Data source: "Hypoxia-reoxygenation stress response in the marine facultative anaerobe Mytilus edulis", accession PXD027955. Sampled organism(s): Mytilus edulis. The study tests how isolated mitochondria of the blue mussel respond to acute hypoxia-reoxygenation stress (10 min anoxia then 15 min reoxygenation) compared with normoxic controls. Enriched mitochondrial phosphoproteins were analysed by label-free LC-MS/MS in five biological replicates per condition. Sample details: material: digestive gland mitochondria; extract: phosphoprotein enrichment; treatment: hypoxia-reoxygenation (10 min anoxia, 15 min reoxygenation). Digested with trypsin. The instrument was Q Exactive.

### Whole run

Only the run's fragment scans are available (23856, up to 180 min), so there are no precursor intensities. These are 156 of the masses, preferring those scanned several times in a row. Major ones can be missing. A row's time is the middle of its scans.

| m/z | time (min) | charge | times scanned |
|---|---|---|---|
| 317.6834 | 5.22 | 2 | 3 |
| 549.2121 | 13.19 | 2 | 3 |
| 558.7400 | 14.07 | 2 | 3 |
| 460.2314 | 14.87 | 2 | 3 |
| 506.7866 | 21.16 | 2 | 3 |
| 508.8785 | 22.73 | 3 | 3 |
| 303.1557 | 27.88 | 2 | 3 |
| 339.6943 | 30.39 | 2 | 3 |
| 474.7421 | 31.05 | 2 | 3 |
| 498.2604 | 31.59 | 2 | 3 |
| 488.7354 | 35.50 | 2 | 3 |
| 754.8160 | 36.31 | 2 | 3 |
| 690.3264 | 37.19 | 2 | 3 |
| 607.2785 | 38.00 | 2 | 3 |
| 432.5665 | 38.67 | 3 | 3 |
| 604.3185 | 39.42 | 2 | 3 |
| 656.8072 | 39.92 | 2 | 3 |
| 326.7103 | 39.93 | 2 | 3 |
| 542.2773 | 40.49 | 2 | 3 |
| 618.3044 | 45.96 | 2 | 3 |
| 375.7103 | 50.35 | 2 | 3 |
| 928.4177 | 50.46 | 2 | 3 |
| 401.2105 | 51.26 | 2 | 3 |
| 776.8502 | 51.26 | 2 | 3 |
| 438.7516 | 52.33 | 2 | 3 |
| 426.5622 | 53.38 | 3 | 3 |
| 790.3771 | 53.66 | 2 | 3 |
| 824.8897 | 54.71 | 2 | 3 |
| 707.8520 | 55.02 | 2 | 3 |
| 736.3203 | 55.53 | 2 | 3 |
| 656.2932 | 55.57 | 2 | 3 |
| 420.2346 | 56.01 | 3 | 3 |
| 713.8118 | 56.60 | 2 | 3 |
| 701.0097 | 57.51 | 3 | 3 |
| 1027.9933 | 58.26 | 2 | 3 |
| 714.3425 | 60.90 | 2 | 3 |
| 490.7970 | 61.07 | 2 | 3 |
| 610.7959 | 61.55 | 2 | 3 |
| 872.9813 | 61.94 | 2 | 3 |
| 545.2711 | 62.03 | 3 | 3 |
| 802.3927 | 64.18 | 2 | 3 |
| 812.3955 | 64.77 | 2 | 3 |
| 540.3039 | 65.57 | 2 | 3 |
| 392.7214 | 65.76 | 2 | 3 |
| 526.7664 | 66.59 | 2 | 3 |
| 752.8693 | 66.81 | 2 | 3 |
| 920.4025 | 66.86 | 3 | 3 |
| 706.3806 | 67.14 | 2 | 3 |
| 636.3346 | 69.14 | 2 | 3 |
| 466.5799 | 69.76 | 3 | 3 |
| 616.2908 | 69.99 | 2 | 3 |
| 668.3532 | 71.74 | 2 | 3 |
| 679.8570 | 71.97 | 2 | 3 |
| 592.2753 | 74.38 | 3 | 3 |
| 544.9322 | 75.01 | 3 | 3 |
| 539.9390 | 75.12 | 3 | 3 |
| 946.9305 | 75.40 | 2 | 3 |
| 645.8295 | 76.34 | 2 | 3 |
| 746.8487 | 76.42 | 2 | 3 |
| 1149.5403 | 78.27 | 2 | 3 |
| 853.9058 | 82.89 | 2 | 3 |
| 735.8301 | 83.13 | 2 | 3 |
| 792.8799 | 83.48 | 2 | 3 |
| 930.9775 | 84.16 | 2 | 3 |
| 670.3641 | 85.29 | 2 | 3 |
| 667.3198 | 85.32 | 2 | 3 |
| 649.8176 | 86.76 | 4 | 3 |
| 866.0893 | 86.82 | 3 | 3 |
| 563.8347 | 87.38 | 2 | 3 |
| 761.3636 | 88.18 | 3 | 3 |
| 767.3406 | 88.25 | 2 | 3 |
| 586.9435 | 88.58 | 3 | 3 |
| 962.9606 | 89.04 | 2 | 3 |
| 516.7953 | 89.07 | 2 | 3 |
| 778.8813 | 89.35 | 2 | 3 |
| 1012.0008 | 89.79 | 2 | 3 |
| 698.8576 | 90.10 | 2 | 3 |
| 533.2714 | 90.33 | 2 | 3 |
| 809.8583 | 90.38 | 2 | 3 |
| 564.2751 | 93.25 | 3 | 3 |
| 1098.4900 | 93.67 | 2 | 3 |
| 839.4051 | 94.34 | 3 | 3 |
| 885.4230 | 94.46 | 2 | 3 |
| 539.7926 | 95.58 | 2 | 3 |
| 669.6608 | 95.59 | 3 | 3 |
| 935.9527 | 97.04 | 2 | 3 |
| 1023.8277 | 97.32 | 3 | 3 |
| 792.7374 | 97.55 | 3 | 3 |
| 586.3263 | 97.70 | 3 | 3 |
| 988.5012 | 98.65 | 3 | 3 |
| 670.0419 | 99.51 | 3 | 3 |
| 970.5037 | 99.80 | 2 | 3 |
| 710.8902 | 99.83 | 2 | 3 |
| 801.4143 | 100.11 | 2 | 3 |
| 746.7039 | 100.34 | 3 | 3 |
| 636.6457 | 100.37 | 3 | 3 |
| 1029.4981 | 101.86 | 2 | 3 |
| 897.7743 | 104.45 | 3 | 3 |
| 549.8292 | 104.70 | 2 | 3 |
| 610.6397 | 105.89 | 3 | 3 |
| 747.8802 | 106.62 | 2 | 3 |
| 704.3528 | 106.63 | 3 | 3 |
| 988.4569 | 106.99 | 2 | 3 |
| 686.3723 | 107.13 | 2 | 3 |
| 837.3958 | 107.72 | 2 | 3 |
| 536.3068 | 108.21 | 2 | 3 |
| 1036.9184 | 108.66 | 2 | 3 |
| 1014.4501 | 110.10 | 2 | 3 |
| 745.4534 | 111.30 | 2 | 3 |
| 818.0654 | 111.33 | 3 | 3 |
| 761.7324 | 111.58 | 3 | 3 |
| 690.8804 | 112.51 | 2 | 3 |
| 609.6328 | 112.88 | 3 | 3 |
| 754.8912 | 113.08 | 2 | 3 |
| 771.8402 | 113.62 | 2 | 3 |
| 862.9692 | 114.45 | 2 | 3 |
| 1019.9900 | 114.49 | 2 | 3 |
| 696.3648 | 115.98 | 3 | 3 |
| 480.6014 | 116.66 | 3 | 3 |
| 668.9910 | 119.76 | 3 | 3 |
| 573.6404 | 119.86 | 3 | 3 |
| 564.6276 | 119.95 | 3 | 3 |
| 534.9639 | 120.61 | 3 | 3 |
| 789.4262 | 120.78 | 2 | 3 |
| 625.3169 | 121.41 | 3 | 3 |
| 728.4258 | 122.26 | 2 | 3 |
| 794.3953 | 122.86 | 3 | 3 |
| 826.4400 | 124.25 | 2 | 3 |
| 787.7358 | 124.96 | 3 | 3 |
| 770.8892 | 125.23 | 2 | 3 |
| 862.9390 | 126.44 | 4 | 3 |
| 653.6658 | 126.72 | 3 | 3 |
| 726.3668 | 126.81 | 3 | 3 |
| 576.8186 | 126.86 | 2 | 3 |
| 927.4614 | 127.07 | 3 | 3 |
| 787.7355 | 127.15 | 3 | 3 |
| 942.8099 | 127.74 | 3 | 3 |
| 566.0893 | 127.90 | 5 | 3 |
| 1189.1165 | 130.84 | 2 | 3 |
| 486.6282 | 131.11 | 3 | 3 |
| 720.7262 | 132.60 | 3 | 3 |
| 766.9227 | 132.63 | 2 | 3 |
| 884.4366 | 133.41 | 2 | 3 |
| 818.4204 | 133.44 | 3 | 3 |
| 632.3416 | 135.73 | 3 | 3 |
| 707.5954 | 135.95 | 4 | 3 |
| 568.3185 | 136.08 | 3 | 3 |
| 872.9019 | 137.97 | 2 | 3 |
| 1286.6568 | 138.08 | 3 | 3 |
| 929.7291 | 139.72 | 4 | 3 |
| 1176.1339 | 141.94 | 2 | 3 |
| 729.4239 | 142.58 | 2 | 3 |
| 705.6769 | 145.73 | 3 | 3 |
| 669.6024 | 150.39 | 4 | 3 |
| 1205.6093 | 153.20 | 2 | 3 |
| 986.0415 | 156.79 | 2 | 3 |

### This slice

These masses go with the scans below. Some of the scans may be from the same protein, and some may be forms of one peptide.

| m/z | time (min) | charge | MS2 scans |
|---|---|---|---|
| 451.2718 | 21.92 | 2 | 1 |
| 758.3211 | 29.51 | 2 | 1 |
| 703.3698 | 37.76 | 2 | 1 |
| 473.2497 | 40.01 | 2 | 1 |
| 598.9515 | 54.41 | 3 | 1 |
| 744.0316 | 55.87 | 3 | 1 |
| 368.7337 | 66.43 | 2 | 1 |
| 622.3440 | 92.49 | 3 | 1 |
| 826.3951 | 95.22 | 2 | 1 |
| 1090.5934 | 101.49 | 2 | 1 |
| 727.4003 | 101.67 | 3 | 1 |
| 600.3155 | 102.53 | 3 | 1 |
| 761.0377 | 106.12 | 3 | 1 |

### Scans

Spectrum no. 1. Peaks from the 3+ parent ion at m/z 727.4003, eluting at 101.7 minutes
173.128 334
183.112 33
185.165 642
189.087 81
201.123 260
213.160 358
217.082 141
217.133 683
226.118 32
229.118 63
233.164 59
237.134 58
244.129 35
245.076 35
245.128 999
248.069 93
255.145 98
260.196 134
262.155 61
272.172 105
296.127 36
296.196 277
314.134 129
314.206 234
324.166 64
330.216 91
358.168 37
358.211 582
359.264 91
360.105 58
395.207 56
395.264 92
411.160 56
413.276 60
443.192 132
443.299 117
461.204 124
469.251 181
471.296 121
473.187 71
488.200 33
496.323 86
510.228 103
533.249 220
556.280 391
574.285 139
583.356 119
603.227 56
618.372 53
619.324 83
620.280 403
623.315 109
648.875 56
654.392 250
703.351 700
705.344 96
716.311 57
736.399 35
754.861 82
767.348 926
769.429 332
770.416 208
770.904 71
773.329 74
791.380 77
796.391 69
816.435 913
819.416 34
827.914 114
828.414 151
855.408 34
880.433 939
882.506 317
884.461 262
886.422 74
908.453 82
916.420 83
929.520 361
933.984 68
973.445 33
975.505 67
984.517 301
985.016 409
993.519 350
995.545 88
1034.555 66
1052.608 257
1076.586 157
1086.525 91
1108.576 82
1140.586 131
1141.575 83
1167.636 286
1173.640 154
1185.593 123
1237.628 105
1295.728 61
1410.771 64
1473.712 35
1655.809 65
Peptide candidates:
1) IVTVLDEDKDGIIDASHVLK, secure
Source protein: Mitochondrial proton/calcium exchanger protein (MEDL_37658, A0A8S3T1Q3)
Fragment matches:
m/z 260.196: y2
m/z 359.264: y3
m/z 496.323: y4
m/z 583.356: y5
m/z 654.392: y6
m/z 882.506: y8
m/z 1052.608: y10
m/z 1167.636: y11
m/z 1295.728: y12
m/z 1410.771: y13
m/z 827.914: y15++
m/z 884.461: y16++
m/z 933.984: y17++
m/z 984.517: y18++
m/z 213.160: b2
m/z 314.206: b3
m/z 413.276: b4
m/z 1185.593: b11
m/z 975.505: y18-H2O++
m/z 296.196: b3-H2O
m/z 395.264: b4-H2O
m/z 995.545: b9-H2O
m/z 556.280: b10-NH3++
m/z 185.165: a2
m/z 324.166: internal SHV
m/z 360.105: internal DED
m/z 411.160: internal DASH
m/z 473.187: internal LDED
m/z 488.200: internal DEDK
m/z 828.414: y15++ 13C
m/z 985.016: y18++ 13C
Apparently also in the isolation window: SEPFIIFSGGM(+15.99)PR, 2+, precursor 727.36. Ions: b2 217.082, y2 272.172, b3 314.134, b4 461.204, y5 533.249, b5 574.285, y6 620.280, y7 767.348, y8 880.433, y9 993.519, y10 1140.586

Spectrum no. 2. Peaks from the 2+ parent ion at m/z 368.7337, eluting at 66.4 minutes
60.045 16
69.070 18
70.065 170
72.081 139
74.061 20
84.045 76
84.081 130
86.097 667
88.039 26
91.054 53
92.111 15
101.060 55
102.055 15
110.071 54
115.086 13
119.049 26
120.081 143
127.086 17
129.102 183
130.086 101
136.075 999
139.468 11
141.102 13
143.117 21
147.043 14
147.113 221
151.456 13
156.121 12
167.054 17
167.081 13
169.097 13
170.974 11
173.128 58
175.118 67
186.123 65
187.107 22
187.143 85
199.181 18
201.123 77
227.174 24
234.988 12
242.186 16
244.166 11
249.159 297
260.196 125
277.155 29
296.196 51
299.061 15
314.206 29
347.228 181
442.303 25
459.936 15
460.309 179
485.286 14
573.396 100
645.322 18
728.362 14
Peptide candidates: no confident match

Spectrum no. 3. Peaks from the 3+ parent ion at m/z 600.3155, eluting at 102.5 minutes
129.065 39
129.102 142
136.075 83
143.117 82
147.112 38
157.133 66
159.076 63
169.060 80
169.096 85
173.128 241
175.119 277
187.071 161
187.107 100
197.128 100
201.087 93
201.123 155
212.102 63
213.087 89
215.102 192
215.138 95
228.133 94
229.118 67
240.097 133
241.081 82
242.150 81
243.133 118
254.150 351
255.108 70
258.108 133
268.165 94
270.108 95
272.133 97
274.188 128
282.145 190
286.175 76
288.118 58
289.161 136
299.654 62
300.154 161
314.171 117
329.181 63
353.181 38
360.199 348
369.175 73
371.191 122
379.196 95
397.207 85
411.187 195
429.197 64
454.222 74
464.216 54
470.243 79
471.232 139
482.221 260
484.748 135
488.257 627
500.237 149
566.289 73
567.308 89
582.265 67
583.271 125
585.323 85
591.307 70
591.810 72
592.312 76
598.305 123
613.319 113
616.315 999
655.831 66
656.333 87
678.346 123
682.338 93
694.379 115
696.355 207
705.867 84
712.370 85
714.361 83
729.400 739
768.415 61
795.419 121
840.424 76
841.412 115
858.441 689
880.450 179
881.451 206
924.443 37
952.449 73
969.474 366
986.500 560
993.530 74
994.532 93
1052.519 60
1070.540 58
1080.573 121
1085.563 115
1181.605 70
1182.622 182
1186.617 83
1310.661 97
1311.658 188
Peptide candidates:
1) EGIEALTVQELQQANR, secure
Source protein: Mitochondrial proton/calcium exchanger protein (MEDL_37658, A0A8S3T1Q3)
Fragment matches:
m/z 175.119: y1
m/z 289.161: y2
m/z 360.199: y3
m/z 488.257: y4
m/z 616.315: y5
m/z 729.400: y6
m/z 858.441: y7
m/z 986.500: y8
m/z 1085.563: y9
m/z 1186.617: y10
m/z 187.071: b2
m/z 300.154: b3
m/z 429.197: b4
m/z 500.237: b5
m/z 613.319: b6
m/z 714.361: b7
m/z 1070.540: b10
m/z 272.133: y2-NH3
m/z 470.243: y4-H2O
m/z 471.232: y4-NH3
m/z 712.370: y6-NH3
m/z 840.424: y7-H2O
m/z 841.412: y7-NH3
m/z 969.474: y8-NH3
m/z 484.748: y8-H2O++
m/z 169.060: b2-H2O
m/z 282.145: b3-H2O
m/z 411.187: b4-H2O
m/z 482.221: b5-H2O
m/z 696.355: b7-H2O
m/z 795.419: b8-H2O
m/z 1052.519: b10-H2O
m/z 159.076: a2
m/z 585.323: a6
m/z 173.128: internal TV-CO
m/z 197.128: internal LT-H2O
m/z 201.087: internal EA
m/z 201.123: internal TV
m/z 215.138: internal LT
m/z 228.133: internal VQ
m/z 240.097: internal QE-H2O
m/z 242.150: internal LQ
m/z 243.133: internal IE
m/z 258.108: internal QE
m/z 268.165: internal ALT-H2O
m/z 286.175: internal ALT
m/z 314.171: internal IEA
m/z 329.181: internal TVQ
m/z 353.181: internal QEL-H2O
m/z 371.191: internal QEL
Apparently also in the isolation window: VDATVETSLGEKYEVR, 3+, precursor 599.31. Ions: b2 215.102, y2 274.188, y4 566.289, y7 880.450, y8 993.530, y9 1080.573, y11 1310.661

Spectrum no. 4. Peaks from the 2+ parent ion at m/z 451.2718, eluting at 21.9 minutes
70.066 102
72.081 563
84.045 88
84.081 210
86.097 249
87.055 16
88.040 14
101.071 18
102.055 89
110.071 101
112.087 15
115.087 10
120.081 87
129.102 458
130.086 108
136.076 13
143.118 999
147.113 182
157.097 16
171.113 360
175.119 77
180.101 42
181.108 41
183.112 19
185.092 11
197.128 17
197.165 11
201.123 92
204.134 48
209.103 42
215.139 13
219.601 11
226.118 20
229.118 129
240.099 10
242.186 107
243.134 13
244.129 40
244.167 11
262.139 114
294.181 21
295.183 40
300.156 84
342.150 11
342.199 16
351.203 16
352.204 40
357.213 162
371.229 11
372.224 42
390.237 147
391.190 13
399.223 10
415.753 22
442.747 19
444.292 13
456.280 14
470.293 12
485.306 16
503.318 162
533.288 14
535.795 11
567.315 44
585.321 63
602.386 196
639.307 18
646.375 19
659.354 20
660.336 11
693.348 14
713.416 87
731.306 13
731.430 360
Peptide candidates:
1) AVEVLKDK, secure
Source protein: Mitochondrial proton/calcium exchanger protein (MEDL_37658, A0A8S3T1Q3)
Fragment matches:
m/z 147.113: y1
m/z 262.139: y2
m/z 390.237: y3
m/z 503.318: y4
m/z 602.386: y5
m/z 731.430: y6
m/z 415.753: y7++
m/z 171.113: b2
m/z 300.156: b3
m/z 399.223: b4
m/z 129.102: y1-H2O
m/z 130.086: y1-NH3
m/z 244.129: y2-H2O
m/z 372.224: y3-H2O
m/z 485.306: y4-H2O
m/z 713.416: y6-H2O
m/z 357.213: y6-H2O++
m/z 143.118: a2
m/z 371.229: a4
m/z 201.123: internal VE-CO
m/z 229.118: internal VE
m/z 242.186: internal LK
m/z 342.199: internal EVL
m/z 456.280: internal VLKD
m/z 470.293: internal EVLK
m/z 72.081: imm. V
m/z 84.045: imm. E-H2O
m/z 84.081: imm. K-NH3
m/z 86.097: imm. L/I
m/z 88.040: imm. D
m/z 102.055: imm. E

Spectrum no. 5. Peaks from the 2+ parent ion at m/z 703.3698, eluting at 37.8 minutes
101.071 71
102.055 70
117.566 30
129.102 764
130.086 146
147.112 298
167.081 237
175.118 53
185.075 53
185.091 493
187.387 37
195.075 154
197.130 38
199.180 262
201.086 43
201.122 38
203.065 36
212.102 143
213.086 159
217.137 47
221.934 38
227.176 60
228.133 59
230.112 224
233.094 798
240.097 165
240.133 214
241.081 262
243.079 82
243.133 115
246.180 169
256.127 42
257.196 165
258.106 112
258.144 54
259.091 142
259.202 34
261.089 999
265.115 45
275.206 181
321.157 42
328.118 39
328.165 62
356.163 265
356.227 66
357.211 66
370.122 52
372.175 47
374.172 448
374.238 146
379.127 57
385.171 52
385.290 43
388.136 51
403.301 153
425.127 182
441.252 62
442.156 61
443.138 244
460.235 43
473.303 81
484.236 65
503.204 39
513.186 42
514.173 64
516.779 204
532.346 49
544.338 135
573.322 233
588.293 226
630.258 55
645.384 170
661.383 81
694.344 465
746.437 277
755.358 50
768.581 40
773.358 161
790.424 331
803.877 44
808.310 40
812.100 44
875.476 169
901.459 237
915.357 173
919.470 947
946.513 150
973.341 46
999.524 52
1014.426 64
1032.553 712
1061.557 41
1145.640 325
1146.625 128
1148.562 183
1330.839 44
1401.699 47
Peptide candidates:
1) EMLIEEEEKKK, probable
Source protein: Mitochondrial proton/calcium exchanger protein (MEDL_37658, A0A8S3T1Q3)
Fragment matches:
m/z 147.112: y1
m/z 275.206: y2
m/z 403.301: y3
m/z 532.346: y4
m/z 661.383: y5
m/z 790.424: y6
m/z 919.470: y7
m/z 460.235: y7++
m/z 1032.553: y8
m/z 516.779: y8++
m/z 1145.640: y9
m/z 573.322: y9++
m/z 261.089: b2
m/z 374.172: b3
m/z 129.102: y1-H2O
m/z 130.086: y1-NH3
m/z 257.196: y2-H2O
m/z 385.290: y3-H2O
m/z 901.459: y7-H2O
m/z 243.079: b2-H2O
m/z 356.163: b3-H2O
m/z 102.055: a1
m/z 233.094: a2
m/z 199.180: internal LI-CO
m/z 227.176: internal LI
m/z 240.133: internal EK-H2O
m/z 241.081: internal EE-H2O
m/z 243.133: internal IE
m/z 258.144: internal EK
m/z 259.091: internal EE
m/z 370.122: internal EEE-H2O
m/z 372.175: internal IEE
m/z 388.136: internal EEE
Apparently also in the isolation window: QESDAETTAVQVK, 2+, precursor 703.34. Ions: y2 246.180, b2 258.106, y3 374.238, y4 473.303, y7 746.437, y8 875.476, y9 946.513

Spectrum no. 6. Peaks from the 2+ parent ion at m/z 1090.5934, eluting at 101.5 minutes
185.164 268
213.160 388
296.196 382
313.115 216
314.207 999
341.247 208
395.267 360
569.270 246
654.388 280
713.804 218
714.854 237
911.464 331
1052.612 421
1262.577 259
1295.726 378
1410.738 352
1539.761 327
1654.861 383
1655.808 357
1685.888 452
Same neutral mass as scan 1, in a different charge state and at about the same time. Recurring here: that scan's b2, b3, y6, y10 and y12.
Peptide candidates:
1) IVTVLDEDKDGIIDASHVLK, probable
Source protein: Mitochondrial proton/calcium exchanger protein (MEDL_37658, A0A8S3T1Q3)
Fragment matches:
m/z 654.388: y6
m/z 1052.612: y10
m/z 1295.726: y12
m/z 1410.738: y13
m/z 213.160: b2
m/z 314.207: b3
m/z 911.464: b17++
m/z 296.196: b3-H2O
m/z 395.267: b4-H2O
m/z 185.164: a2

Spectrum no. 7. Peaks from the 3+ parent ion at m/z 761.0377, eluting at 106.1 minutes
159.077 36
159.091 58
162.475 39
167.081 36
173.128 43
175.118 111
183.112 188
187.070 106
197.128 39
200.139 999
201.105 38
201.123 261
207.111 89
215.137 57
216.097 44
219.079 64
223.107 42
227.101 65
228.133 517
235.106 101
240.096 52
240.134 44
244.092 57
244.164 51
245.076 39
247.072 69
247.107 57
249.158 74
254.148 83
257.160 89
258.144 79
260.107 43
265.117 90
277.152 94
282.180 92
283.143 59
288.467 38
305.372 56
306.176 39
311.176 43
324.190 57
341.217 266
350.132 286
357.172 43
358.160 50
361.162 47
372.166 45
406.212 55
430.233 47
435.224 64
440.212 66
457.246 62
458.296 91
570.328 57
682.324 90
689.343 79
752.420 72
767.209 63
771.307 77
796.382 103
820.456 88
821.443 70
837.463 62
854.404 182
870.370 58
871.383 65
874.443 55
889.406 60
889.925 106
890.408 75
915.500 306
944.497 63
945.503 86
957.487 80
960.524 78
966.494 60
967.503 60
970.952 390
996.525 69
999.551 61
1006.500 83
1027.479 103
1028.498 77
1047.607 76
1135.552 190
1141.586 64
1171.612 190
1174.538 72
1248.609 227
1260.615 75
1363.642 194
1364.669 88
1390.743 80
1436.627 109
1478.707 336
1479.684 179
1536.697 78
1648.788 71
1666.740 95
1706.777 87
Peptide candidates:
1) NLIYADIDDIETRDEVMQK, secure
Source protein: Mitochondrial proton/calcium exchanger protein (MEDL_37658, A0A8S3T1Q3)
Fragment matches:
m/z 406.212: y3
m/z 1006.500: y8
m/z 1135.552: y9
m/z 1248.609: y10
m/z 1363.642: y11
m/z 682.324: y11++
m/z 1478.707: y12
m/z 796.382: y13++
m/z 1706.777: y14
m/z 889.406: y15++
m/z 970.952: y16++
m/z 1027.479: y17++
m/z 228.133: b2
m/z 341.217: b3
m/z 257.160: y2-H2O
m/z 258.144: y2-NH3
m/z 324.190: b3-NH3
m/z 200.139: a2
m/z 350.132: internal YAD
m/z 358.160: internal DIE

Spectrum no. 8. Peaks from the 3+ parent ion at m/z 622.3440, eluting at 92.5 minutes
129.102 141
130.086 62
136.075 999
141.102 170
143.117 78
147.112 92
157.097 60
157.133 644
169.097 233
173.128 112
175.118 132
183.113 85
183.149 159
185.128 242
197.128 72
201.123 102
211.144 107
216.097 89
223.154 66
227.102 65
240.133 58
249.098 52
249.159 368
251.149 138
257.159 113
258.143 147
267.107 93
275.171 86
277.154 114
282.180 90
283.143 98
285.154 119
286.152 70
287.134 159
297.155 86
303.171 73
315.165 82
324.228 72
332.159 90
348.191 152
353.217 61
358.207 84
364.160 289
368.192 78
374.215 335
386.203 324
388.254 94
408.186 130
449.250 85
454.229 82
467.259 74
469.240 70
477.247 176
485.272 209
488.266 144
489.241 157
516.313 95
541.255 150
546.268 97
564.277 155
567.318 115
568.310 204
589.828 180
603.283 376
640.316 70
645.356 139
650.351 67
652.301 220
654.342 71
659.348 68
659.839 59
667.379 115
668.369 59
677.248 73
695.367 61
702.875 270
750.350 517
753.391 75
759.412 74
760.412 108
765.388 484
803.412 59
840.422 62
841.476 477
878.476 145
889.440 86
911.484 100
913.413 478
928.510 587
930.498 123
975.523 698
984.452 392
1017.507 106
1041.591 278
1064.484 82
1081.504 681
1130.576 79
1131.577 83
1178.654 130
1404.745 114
Peptide candidates:
1) ALYLPEHLSPVEQLQK, secure
Source protein: Mitochondrial proton/calcium exchanger protein (MEDL_37658, A0A8S3T1Q3)
Fragment matches:
m/z 147.112: y1
m/z 275.171: y2
m/z 388.254: y3
m/z 516.313: y4
m/z 645.356: y5
m/z 841.476: y7
m/z 928.510: y8
m/z 1041.591: y9
m/z 1178.654: y10
m/z 589.828: y10++
m/z 1404.745: y12
m/z 702.875: y12++
m/z 759.412: y13++
m/z 185.128: b2
m/z 348.191: b3
m/z 129.102: y1-H2O
m/z 130.086: y1-NH3
m/z 257.159: y2-H2O
m/z 258.143: y2-NH3
m/z 911.484: y8-NH3
m/z 157.133: a2
m/z 364.160: internal PEH
m/z 454.229: internal PVEQ
m/z 477.247: internal LPEH
m/z 564.277: internal PEHLS
m/z 695.367: internal PVEQLQ
m/z 136.075: imm. Y
Apparently also in the isolation window: VTNAVVTVPAYFNDAQR, 3+, precursor 622.32. Ions: y1 175.118, b2 201.123, b3 315.165, y3 374.215, b4 386.203, b5 485.272, y4 489.241, y5 603.283, y6 750.350, y7 913.413, y8 984.452, y9 1081.504

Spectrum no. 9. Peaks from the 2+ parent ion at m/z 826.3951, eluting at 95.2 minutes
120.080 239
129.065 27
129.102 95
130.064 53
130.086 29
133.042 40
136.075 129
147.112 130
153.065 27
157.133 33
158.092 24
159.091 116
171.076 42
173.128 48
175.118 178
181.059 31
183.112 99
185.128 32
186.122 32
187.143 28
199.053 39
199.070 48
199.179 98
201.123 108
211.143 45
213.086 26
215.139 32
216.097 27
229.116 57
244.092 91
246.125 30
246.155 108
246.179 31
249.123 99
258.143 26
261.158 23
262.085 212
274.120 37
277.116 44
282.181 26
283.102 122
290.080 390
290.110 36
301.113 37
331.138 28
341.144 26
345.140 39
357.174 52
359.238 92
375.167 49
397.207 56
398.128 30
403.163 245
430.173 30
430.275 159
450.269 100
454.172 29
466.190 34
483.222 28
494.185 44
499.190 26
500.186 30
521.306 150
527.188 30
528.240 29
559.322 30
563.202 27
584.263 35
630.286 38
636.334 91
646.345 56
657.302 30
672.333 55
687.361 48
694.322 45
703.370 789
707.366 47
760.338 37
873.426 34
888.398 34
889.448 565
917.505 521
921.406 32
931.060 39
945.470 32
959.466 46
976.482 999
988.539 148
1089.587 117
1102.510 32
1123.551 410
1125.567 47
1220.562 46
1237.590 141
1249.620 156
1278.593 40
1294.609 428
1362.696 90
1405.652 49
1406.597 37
Peptide candidates:
1) C(+57.02)ELC(+57.02)TAPLADAGFVK, secure
Source protein: LIM domain-containing protein (MEDL_47921, A0A8S3TPM9)
Fragment matches:
m/z 147.112: y1
m/z 246.179: y2
m/z 450.269: y4
m/z 521.306: y5
m/z 636.334: y6
m/z 707.366: y7
m/z 917.505: y9
m/z 988.539: y10
m/z 1089.587: y11
m/z 1249.620: y12
m/z 1362.696: y13
m/z 290.080: b2
m/z 403.163: b3
m/z 1406.597: b13
m/z 129.102: y1-H2O
m/z 130.086: y1-NH3
m/z 133.042: a1
m/z 262.085: a2
m/z 375.167: a3
m/z 244.092: internal DAG
m/z 282.181: internal APL
m/z 397.207: internal PLAD
m/z 430.173: internal C(+57.02)TAP
m/z 120.080: imm. F

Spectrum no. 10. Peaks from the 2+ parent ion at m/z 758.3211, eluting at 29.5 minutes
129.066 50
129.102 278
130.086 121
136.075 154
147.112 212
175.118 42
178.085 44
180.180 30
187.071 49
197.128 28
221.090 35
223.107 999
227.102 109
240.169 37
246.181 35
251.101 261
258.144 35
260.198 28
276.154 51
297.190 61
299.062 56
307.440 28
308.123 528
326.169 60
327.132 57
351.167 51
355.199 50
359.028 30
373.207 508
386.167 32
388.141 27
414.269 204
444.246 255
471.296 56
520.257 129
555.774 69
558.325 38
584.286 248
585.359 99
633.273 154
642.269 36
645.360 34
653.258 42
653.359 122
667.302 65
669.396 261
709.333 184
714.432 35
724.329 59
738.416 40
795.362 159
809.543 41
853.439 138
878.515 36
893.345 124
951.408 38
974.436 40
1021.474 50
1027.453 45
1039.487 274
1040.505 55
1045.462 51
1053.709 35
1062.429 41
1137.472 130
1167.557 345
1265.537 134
Peptide candidates:
1) SYGAGEDS(+79.97)PKAPEK, probable
Source protein: DNAJC5 (MEDL_24286, A0A8S3RV80)
Fragment matches:
m/z 147.112: y1
m/z 276.154: y2
m/z 373.207: y3
m/z 444.246: y4
m/z 669.396: y6
m/z 951.408: y8
m/z 1137.472: y10
m/z 1265.537: y12
m/z 633.273: y12++
m/z 251.101: b2
m/z 308.123: b3
m/z 129.102: y1-H2O
m/z 130.086: y1-NH3
m/z 258.144: y2-H2O
m/z 355.199: y3-H2O
m/z 738.416: y7-H3PO4
m/z 853.439: y8-H3PO4
m/z 1039.487: y10-H3PO4
m/z 520.257: y10-H3PO4++
m/z 555.774: y11-H3PO4++
m/z 1167.557: y12-H3PO4
m/z 584.286: y12-H3PO4++
m/z 1045.462: b11-H3PO4
m/z 223.107: a2
m/z 709.333: parent-H3PO4++
m/z 129.066: internal GA
m/z 187.071: internal GE
m/z 221.090: internal YG
m/z 227.102: internal PE
m/z 297.190: internal PKA
m/z 136.075: imm. Y

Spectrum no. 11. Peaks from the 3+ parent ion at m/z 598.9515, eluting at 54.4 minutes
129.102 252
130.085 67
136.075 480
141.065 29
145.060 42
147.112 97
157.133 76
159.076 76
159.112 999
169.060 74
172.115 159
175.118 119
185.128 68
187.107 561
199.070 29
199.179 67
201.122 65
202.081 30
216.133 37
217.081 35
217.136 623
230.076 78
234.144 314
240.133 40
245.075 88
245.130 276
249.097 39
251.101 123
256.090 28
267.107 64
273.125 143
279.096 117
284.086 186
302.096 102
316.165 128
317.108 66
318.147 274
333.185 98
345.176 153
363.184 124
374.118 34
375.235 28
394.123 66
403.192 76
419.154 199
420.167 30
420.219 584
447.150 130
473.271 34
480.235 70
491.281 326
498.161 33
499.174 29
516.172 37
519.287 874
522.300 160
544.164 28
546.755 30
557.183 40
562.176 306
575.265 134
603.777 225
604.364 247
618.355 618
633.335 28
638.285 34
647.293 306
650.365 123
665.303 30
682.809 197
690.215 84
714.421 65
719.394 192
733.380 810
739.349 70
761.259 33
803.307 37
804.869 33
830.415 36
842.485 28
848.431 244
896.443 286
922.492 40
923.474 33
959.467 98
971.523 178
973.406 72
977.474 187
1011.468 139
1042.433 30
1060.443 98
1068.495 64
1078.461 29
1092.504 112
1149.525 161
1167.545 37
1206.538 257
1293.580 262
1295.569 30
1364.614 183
Peptide candidates:
1) SVMLASGGDEEDIKESK, secure
Source protein: Mitochondrial proton/calcium exchanger protein (MEDL_37658, A0A8S3T1Q3)
Fragment matches:
m/z 147.112: y1
m/z 234.144: y2
m/z 363.184: y3
m/z 491.281: y4
m/z 604.364: y5
m/z 719.394: y6
m/z 848.431: y7
m/z 977.474: y8
m/z 1092.504: y9
m/z 546.755: y9++
m/z 1149.525: y10
m/z 575.265: y10++
m/z 1206.538: y11
m/z 603.777: y11++
m/z 1293.580: y12
m/z 647.293: y12++
m/z 1364.614: y13
m/z 682.809: y13++
m/z 739.349: y14++
m/z 804.869: y15++
m/z 187.107: b2
m/z 318.147: b3
m/z 129.102: y1-H2O
m/z 130.085: y1-NH3
m/z 216.133: y2-H2O
m/z 345.176: y3-H2O
m/z 473.271: y4-H2O
m/z 830.415: y7-H2O
m/z 959.467: y8-H2O
m/z 480.235: y8-H2O++
m/z 638.285: y12-H2O++
m/z 159.112: a2
m/z 202.081: internal SGG
m/z 230.076: internal GGD
m/z 316.165: internal MLA
m/z 317.108: internal SGGD
m/z 374.118: internal DEE
Apparently also in the isolation window: EGDYDVVSGTR, 2+, precursor 599.27. Ions: y1 175.118, b3 302.096, y3 333.185, y4 420.219, y5 519.287, y6 618.355, y7 733.380, y8 896.443, y9 1011.468, y10 1068.495

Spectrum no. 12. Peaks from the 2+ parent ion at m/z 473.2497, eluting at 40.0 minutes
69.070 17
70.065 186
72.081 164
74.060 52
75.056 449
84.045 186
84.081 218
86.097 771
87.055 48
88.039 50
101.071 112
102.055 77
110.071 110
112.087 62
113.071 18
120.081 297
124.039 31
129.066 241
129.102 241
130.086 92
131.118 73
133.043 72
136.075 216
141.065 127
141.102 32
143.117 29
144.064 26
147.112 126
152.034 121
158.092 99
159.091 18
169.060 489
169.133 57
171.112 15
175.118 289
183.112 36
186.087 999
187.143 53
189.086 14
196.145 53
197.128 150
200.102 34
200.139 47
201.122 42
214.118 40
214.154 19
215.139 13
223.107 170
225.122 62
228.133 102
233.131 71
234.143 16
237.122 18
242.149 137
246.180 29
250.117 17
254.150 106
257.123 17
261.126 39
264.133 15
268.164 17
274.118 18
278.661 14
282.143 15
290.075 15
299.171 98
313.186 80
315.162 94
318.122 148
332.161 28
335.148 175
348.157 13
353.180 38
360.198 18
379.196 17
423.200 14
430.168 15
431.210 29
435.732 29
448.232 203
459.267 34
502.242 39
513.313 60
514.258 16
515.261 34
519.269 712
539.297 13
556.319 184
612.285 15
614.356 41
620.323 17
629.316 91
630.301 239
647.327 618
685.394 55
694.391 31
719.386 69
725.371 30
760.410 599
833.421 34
Peptide candidates:
1) GQLQALC(+57.02)R, secure
Source protein: Mitochondrial proton/calcium exchanger protein (MEDL_37658, A0A8S3T1Q3)
Fragment matches:
m/z 175.118: y1
m/z 335.148: y2
m/z 448.232: y3
m/z 519.269: y4
m/z 647.327: y5
m/z 760.410: y6
m/z 186.087: b2
m/z 299.171: b3
m/z 318.122: y2-NH3
m/z 431.210: y3-NH3
m/z 502.242: y4-NH3
m/z 630.301: y5-NH3
m/z 169.060: b2-NH3
m/z 282.143: b3-NH3
m/z 158.092: a2
m/z 200.102: internal QA
m/z 214.154: internal QL-CO
m/z 242.149: internal QL
m/z 274.118: internal LC(+57.02)
m/z 313.186: internal LQA
m/z 84.045: imm. Q-NH3
m/z 86.097: imm. L/I
m/z 101.071: imm. Q
m/z 112.087: imm. R-NH3
m/z 133.043: imm. C(cam)

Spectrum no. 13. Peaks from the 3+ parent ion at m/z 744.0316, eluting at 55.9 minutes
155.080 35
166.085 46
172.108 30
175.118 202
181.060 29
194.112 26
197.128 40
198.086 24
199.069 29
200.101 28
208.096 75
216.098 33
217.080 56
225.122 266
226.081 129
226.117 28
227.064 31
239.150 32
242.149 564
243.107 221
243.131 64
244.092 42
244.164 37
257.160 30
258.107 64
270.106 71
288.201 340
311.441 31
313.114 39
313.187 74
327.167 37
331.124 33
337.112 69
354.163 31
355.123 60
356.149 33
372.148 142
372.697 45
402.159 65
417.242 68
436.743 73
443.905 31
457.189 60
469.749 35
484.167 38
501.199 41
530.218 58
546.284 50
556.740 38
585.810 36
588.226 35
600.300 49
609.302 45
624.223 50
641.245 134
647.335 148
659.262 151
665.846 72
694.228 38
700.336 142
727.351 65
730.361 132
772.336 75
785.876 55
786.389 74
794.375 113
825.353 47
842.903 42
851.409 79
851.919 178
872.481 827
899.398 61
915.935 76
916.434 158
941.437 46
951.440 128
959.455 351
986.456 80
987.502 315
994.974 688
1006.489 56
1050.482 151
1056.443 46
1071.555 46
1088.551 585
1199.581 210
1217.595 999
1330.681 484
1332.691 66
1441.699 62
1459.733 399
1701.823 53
Peptide candidates:
1) IQASENQEIETDKPTEEIR, secure
Source protein: Glycylpeptide N-tetradecanoyltransferase (MEDL_43, A0A8S3PP09)
Fragment matches:
m/z 175.118: y1
m/z 288.201: y2
m/z 417.242: y3
m/z 546.284: y4
m/z 647.335: y5
m/z 372.697: y6++
m/z 872.481: y7
m/z 436.743: y7++
m/z 987.502: y8
m/z 1088.551: y9
m/z 1217.595: y10
m/z 609.302: y10++
m/z 1330.681: y11
m/z 665.846: y11++
m/z 1459.733: y12
m/z 730.361: y12++
m/z 1701.823: y14
m/z 851.409: y14++
m/z 915.935: y15++
m/z 959.455: y16++
m/z 994.974: y17++
m/z 242.149: b2
m/z 313.187: b3
m/z 842.903: b15++
m/z 727.351: y6-NH3
m/z 1199.581: y10-H2O
m/z 600.300: y10-H2O++
m/z 1441.699: y12-H2O
m/z 785.876: y13-NH3++
m/z 986.456: y17-NH3++
m/z 1050.482: y18-NH3++
m/z 225.122: b2-NH3
m/z 172.108: internal QA-CO
m/z 199.069: internal SE-H2O
m/z 200.101: internal QA
m/z 216.098: internal EN-CO
m/z 217.080: internal SE
m/z 226.081: internal EN-H2O
m/z 243.107: internal NQ
m/z 243.131: internal EI
m/z 244.092: internal EN
m/z 258.107: internal QE
m/z 313.114: internal SEN-H2O
m/z 331.124: internal SEN
m/z 372.148: internal ENQ
m/z 402.159: internal ASEN
m/z 457.189: internal PTEE
m/z 916.434: y15++ 13C

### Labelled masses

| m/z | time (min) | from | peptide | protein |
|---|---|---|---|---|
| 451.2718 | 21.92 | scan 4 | AVEVLKDK | Mitochondrial proton/calcium exchanger protein (A0A8S3T1Q3) |
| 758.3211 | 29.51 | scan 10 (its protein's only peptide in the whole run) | SYGAGEDS(+79.97)PKAPEK | DNAJC5 (A0A8S3RV80) (rests on one peptide) |
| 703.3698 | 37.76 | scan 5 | EMLIEEEEKKK | Mitochondrial proton/calcium exchanger protein (A0A8S3T1Q3) |
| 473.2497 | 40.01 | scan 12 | GQLQALC(+57.02)R | Mitochondrial proton/calcium exchanger protein (A0A8S3T1Q3) |
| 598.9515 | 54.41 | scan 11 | SVMLASGGDEEDIKESK | Mitochondrial proton/calcium exchanger protein (A0A8S3T1Q3) |
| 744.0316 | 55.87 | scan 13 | IQASENQEIETDKPTEEIR | Glycylpeptide N-tetradecanoyltransferase (A0A8S3PP09) |
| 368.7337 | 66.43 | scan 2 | unknown | - |
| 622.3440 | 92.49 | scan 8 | ALYLPEHLSPVEQLQK | Mitochondrial proton/calcium exchanger protein (A0A8S3T1Q3) |
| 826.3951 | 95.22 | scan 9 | C(+57.02)ELC(+57.02)TAPLADAGFVK | LIM domain-containing protein (A0A8S3TPM9) |
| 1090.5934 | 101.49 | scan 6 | IVTVLDEDKDGIIDASHVLK | Mitochondrial proton/calcium exchanger protein (A0A8S3T1Q3) |
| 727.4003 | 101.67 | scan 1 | IVTVLDEDKDGIIDASHVLK | Mitochondrial proton/calcium exchanger protein (A0A8S3T1Q3) |
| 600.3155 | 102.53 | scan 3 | EGIEALTVQELQQANR | Mitochondrial proton/calcium exchanger protein (A0A8S3T1Q3) |
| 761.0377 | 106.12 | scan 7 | NLIYADIDDIETRDEVMQK | Mitochondrial proton/calcium exchanger protein (A0A8S3T1Q3) |

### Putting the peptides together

- Scans 1, 3, 4, 5, 6, 7, 8, 11 and 12: 8 peptides of Mitochondrial proton/calcium exchanger protein (MEDL_37658, A0A8S3T1Q3). These scans cover residues 112-119, 288-295, 329-344, 384-399, 551-567, 607-625, 658-677 and 704-714 of its 744 residues.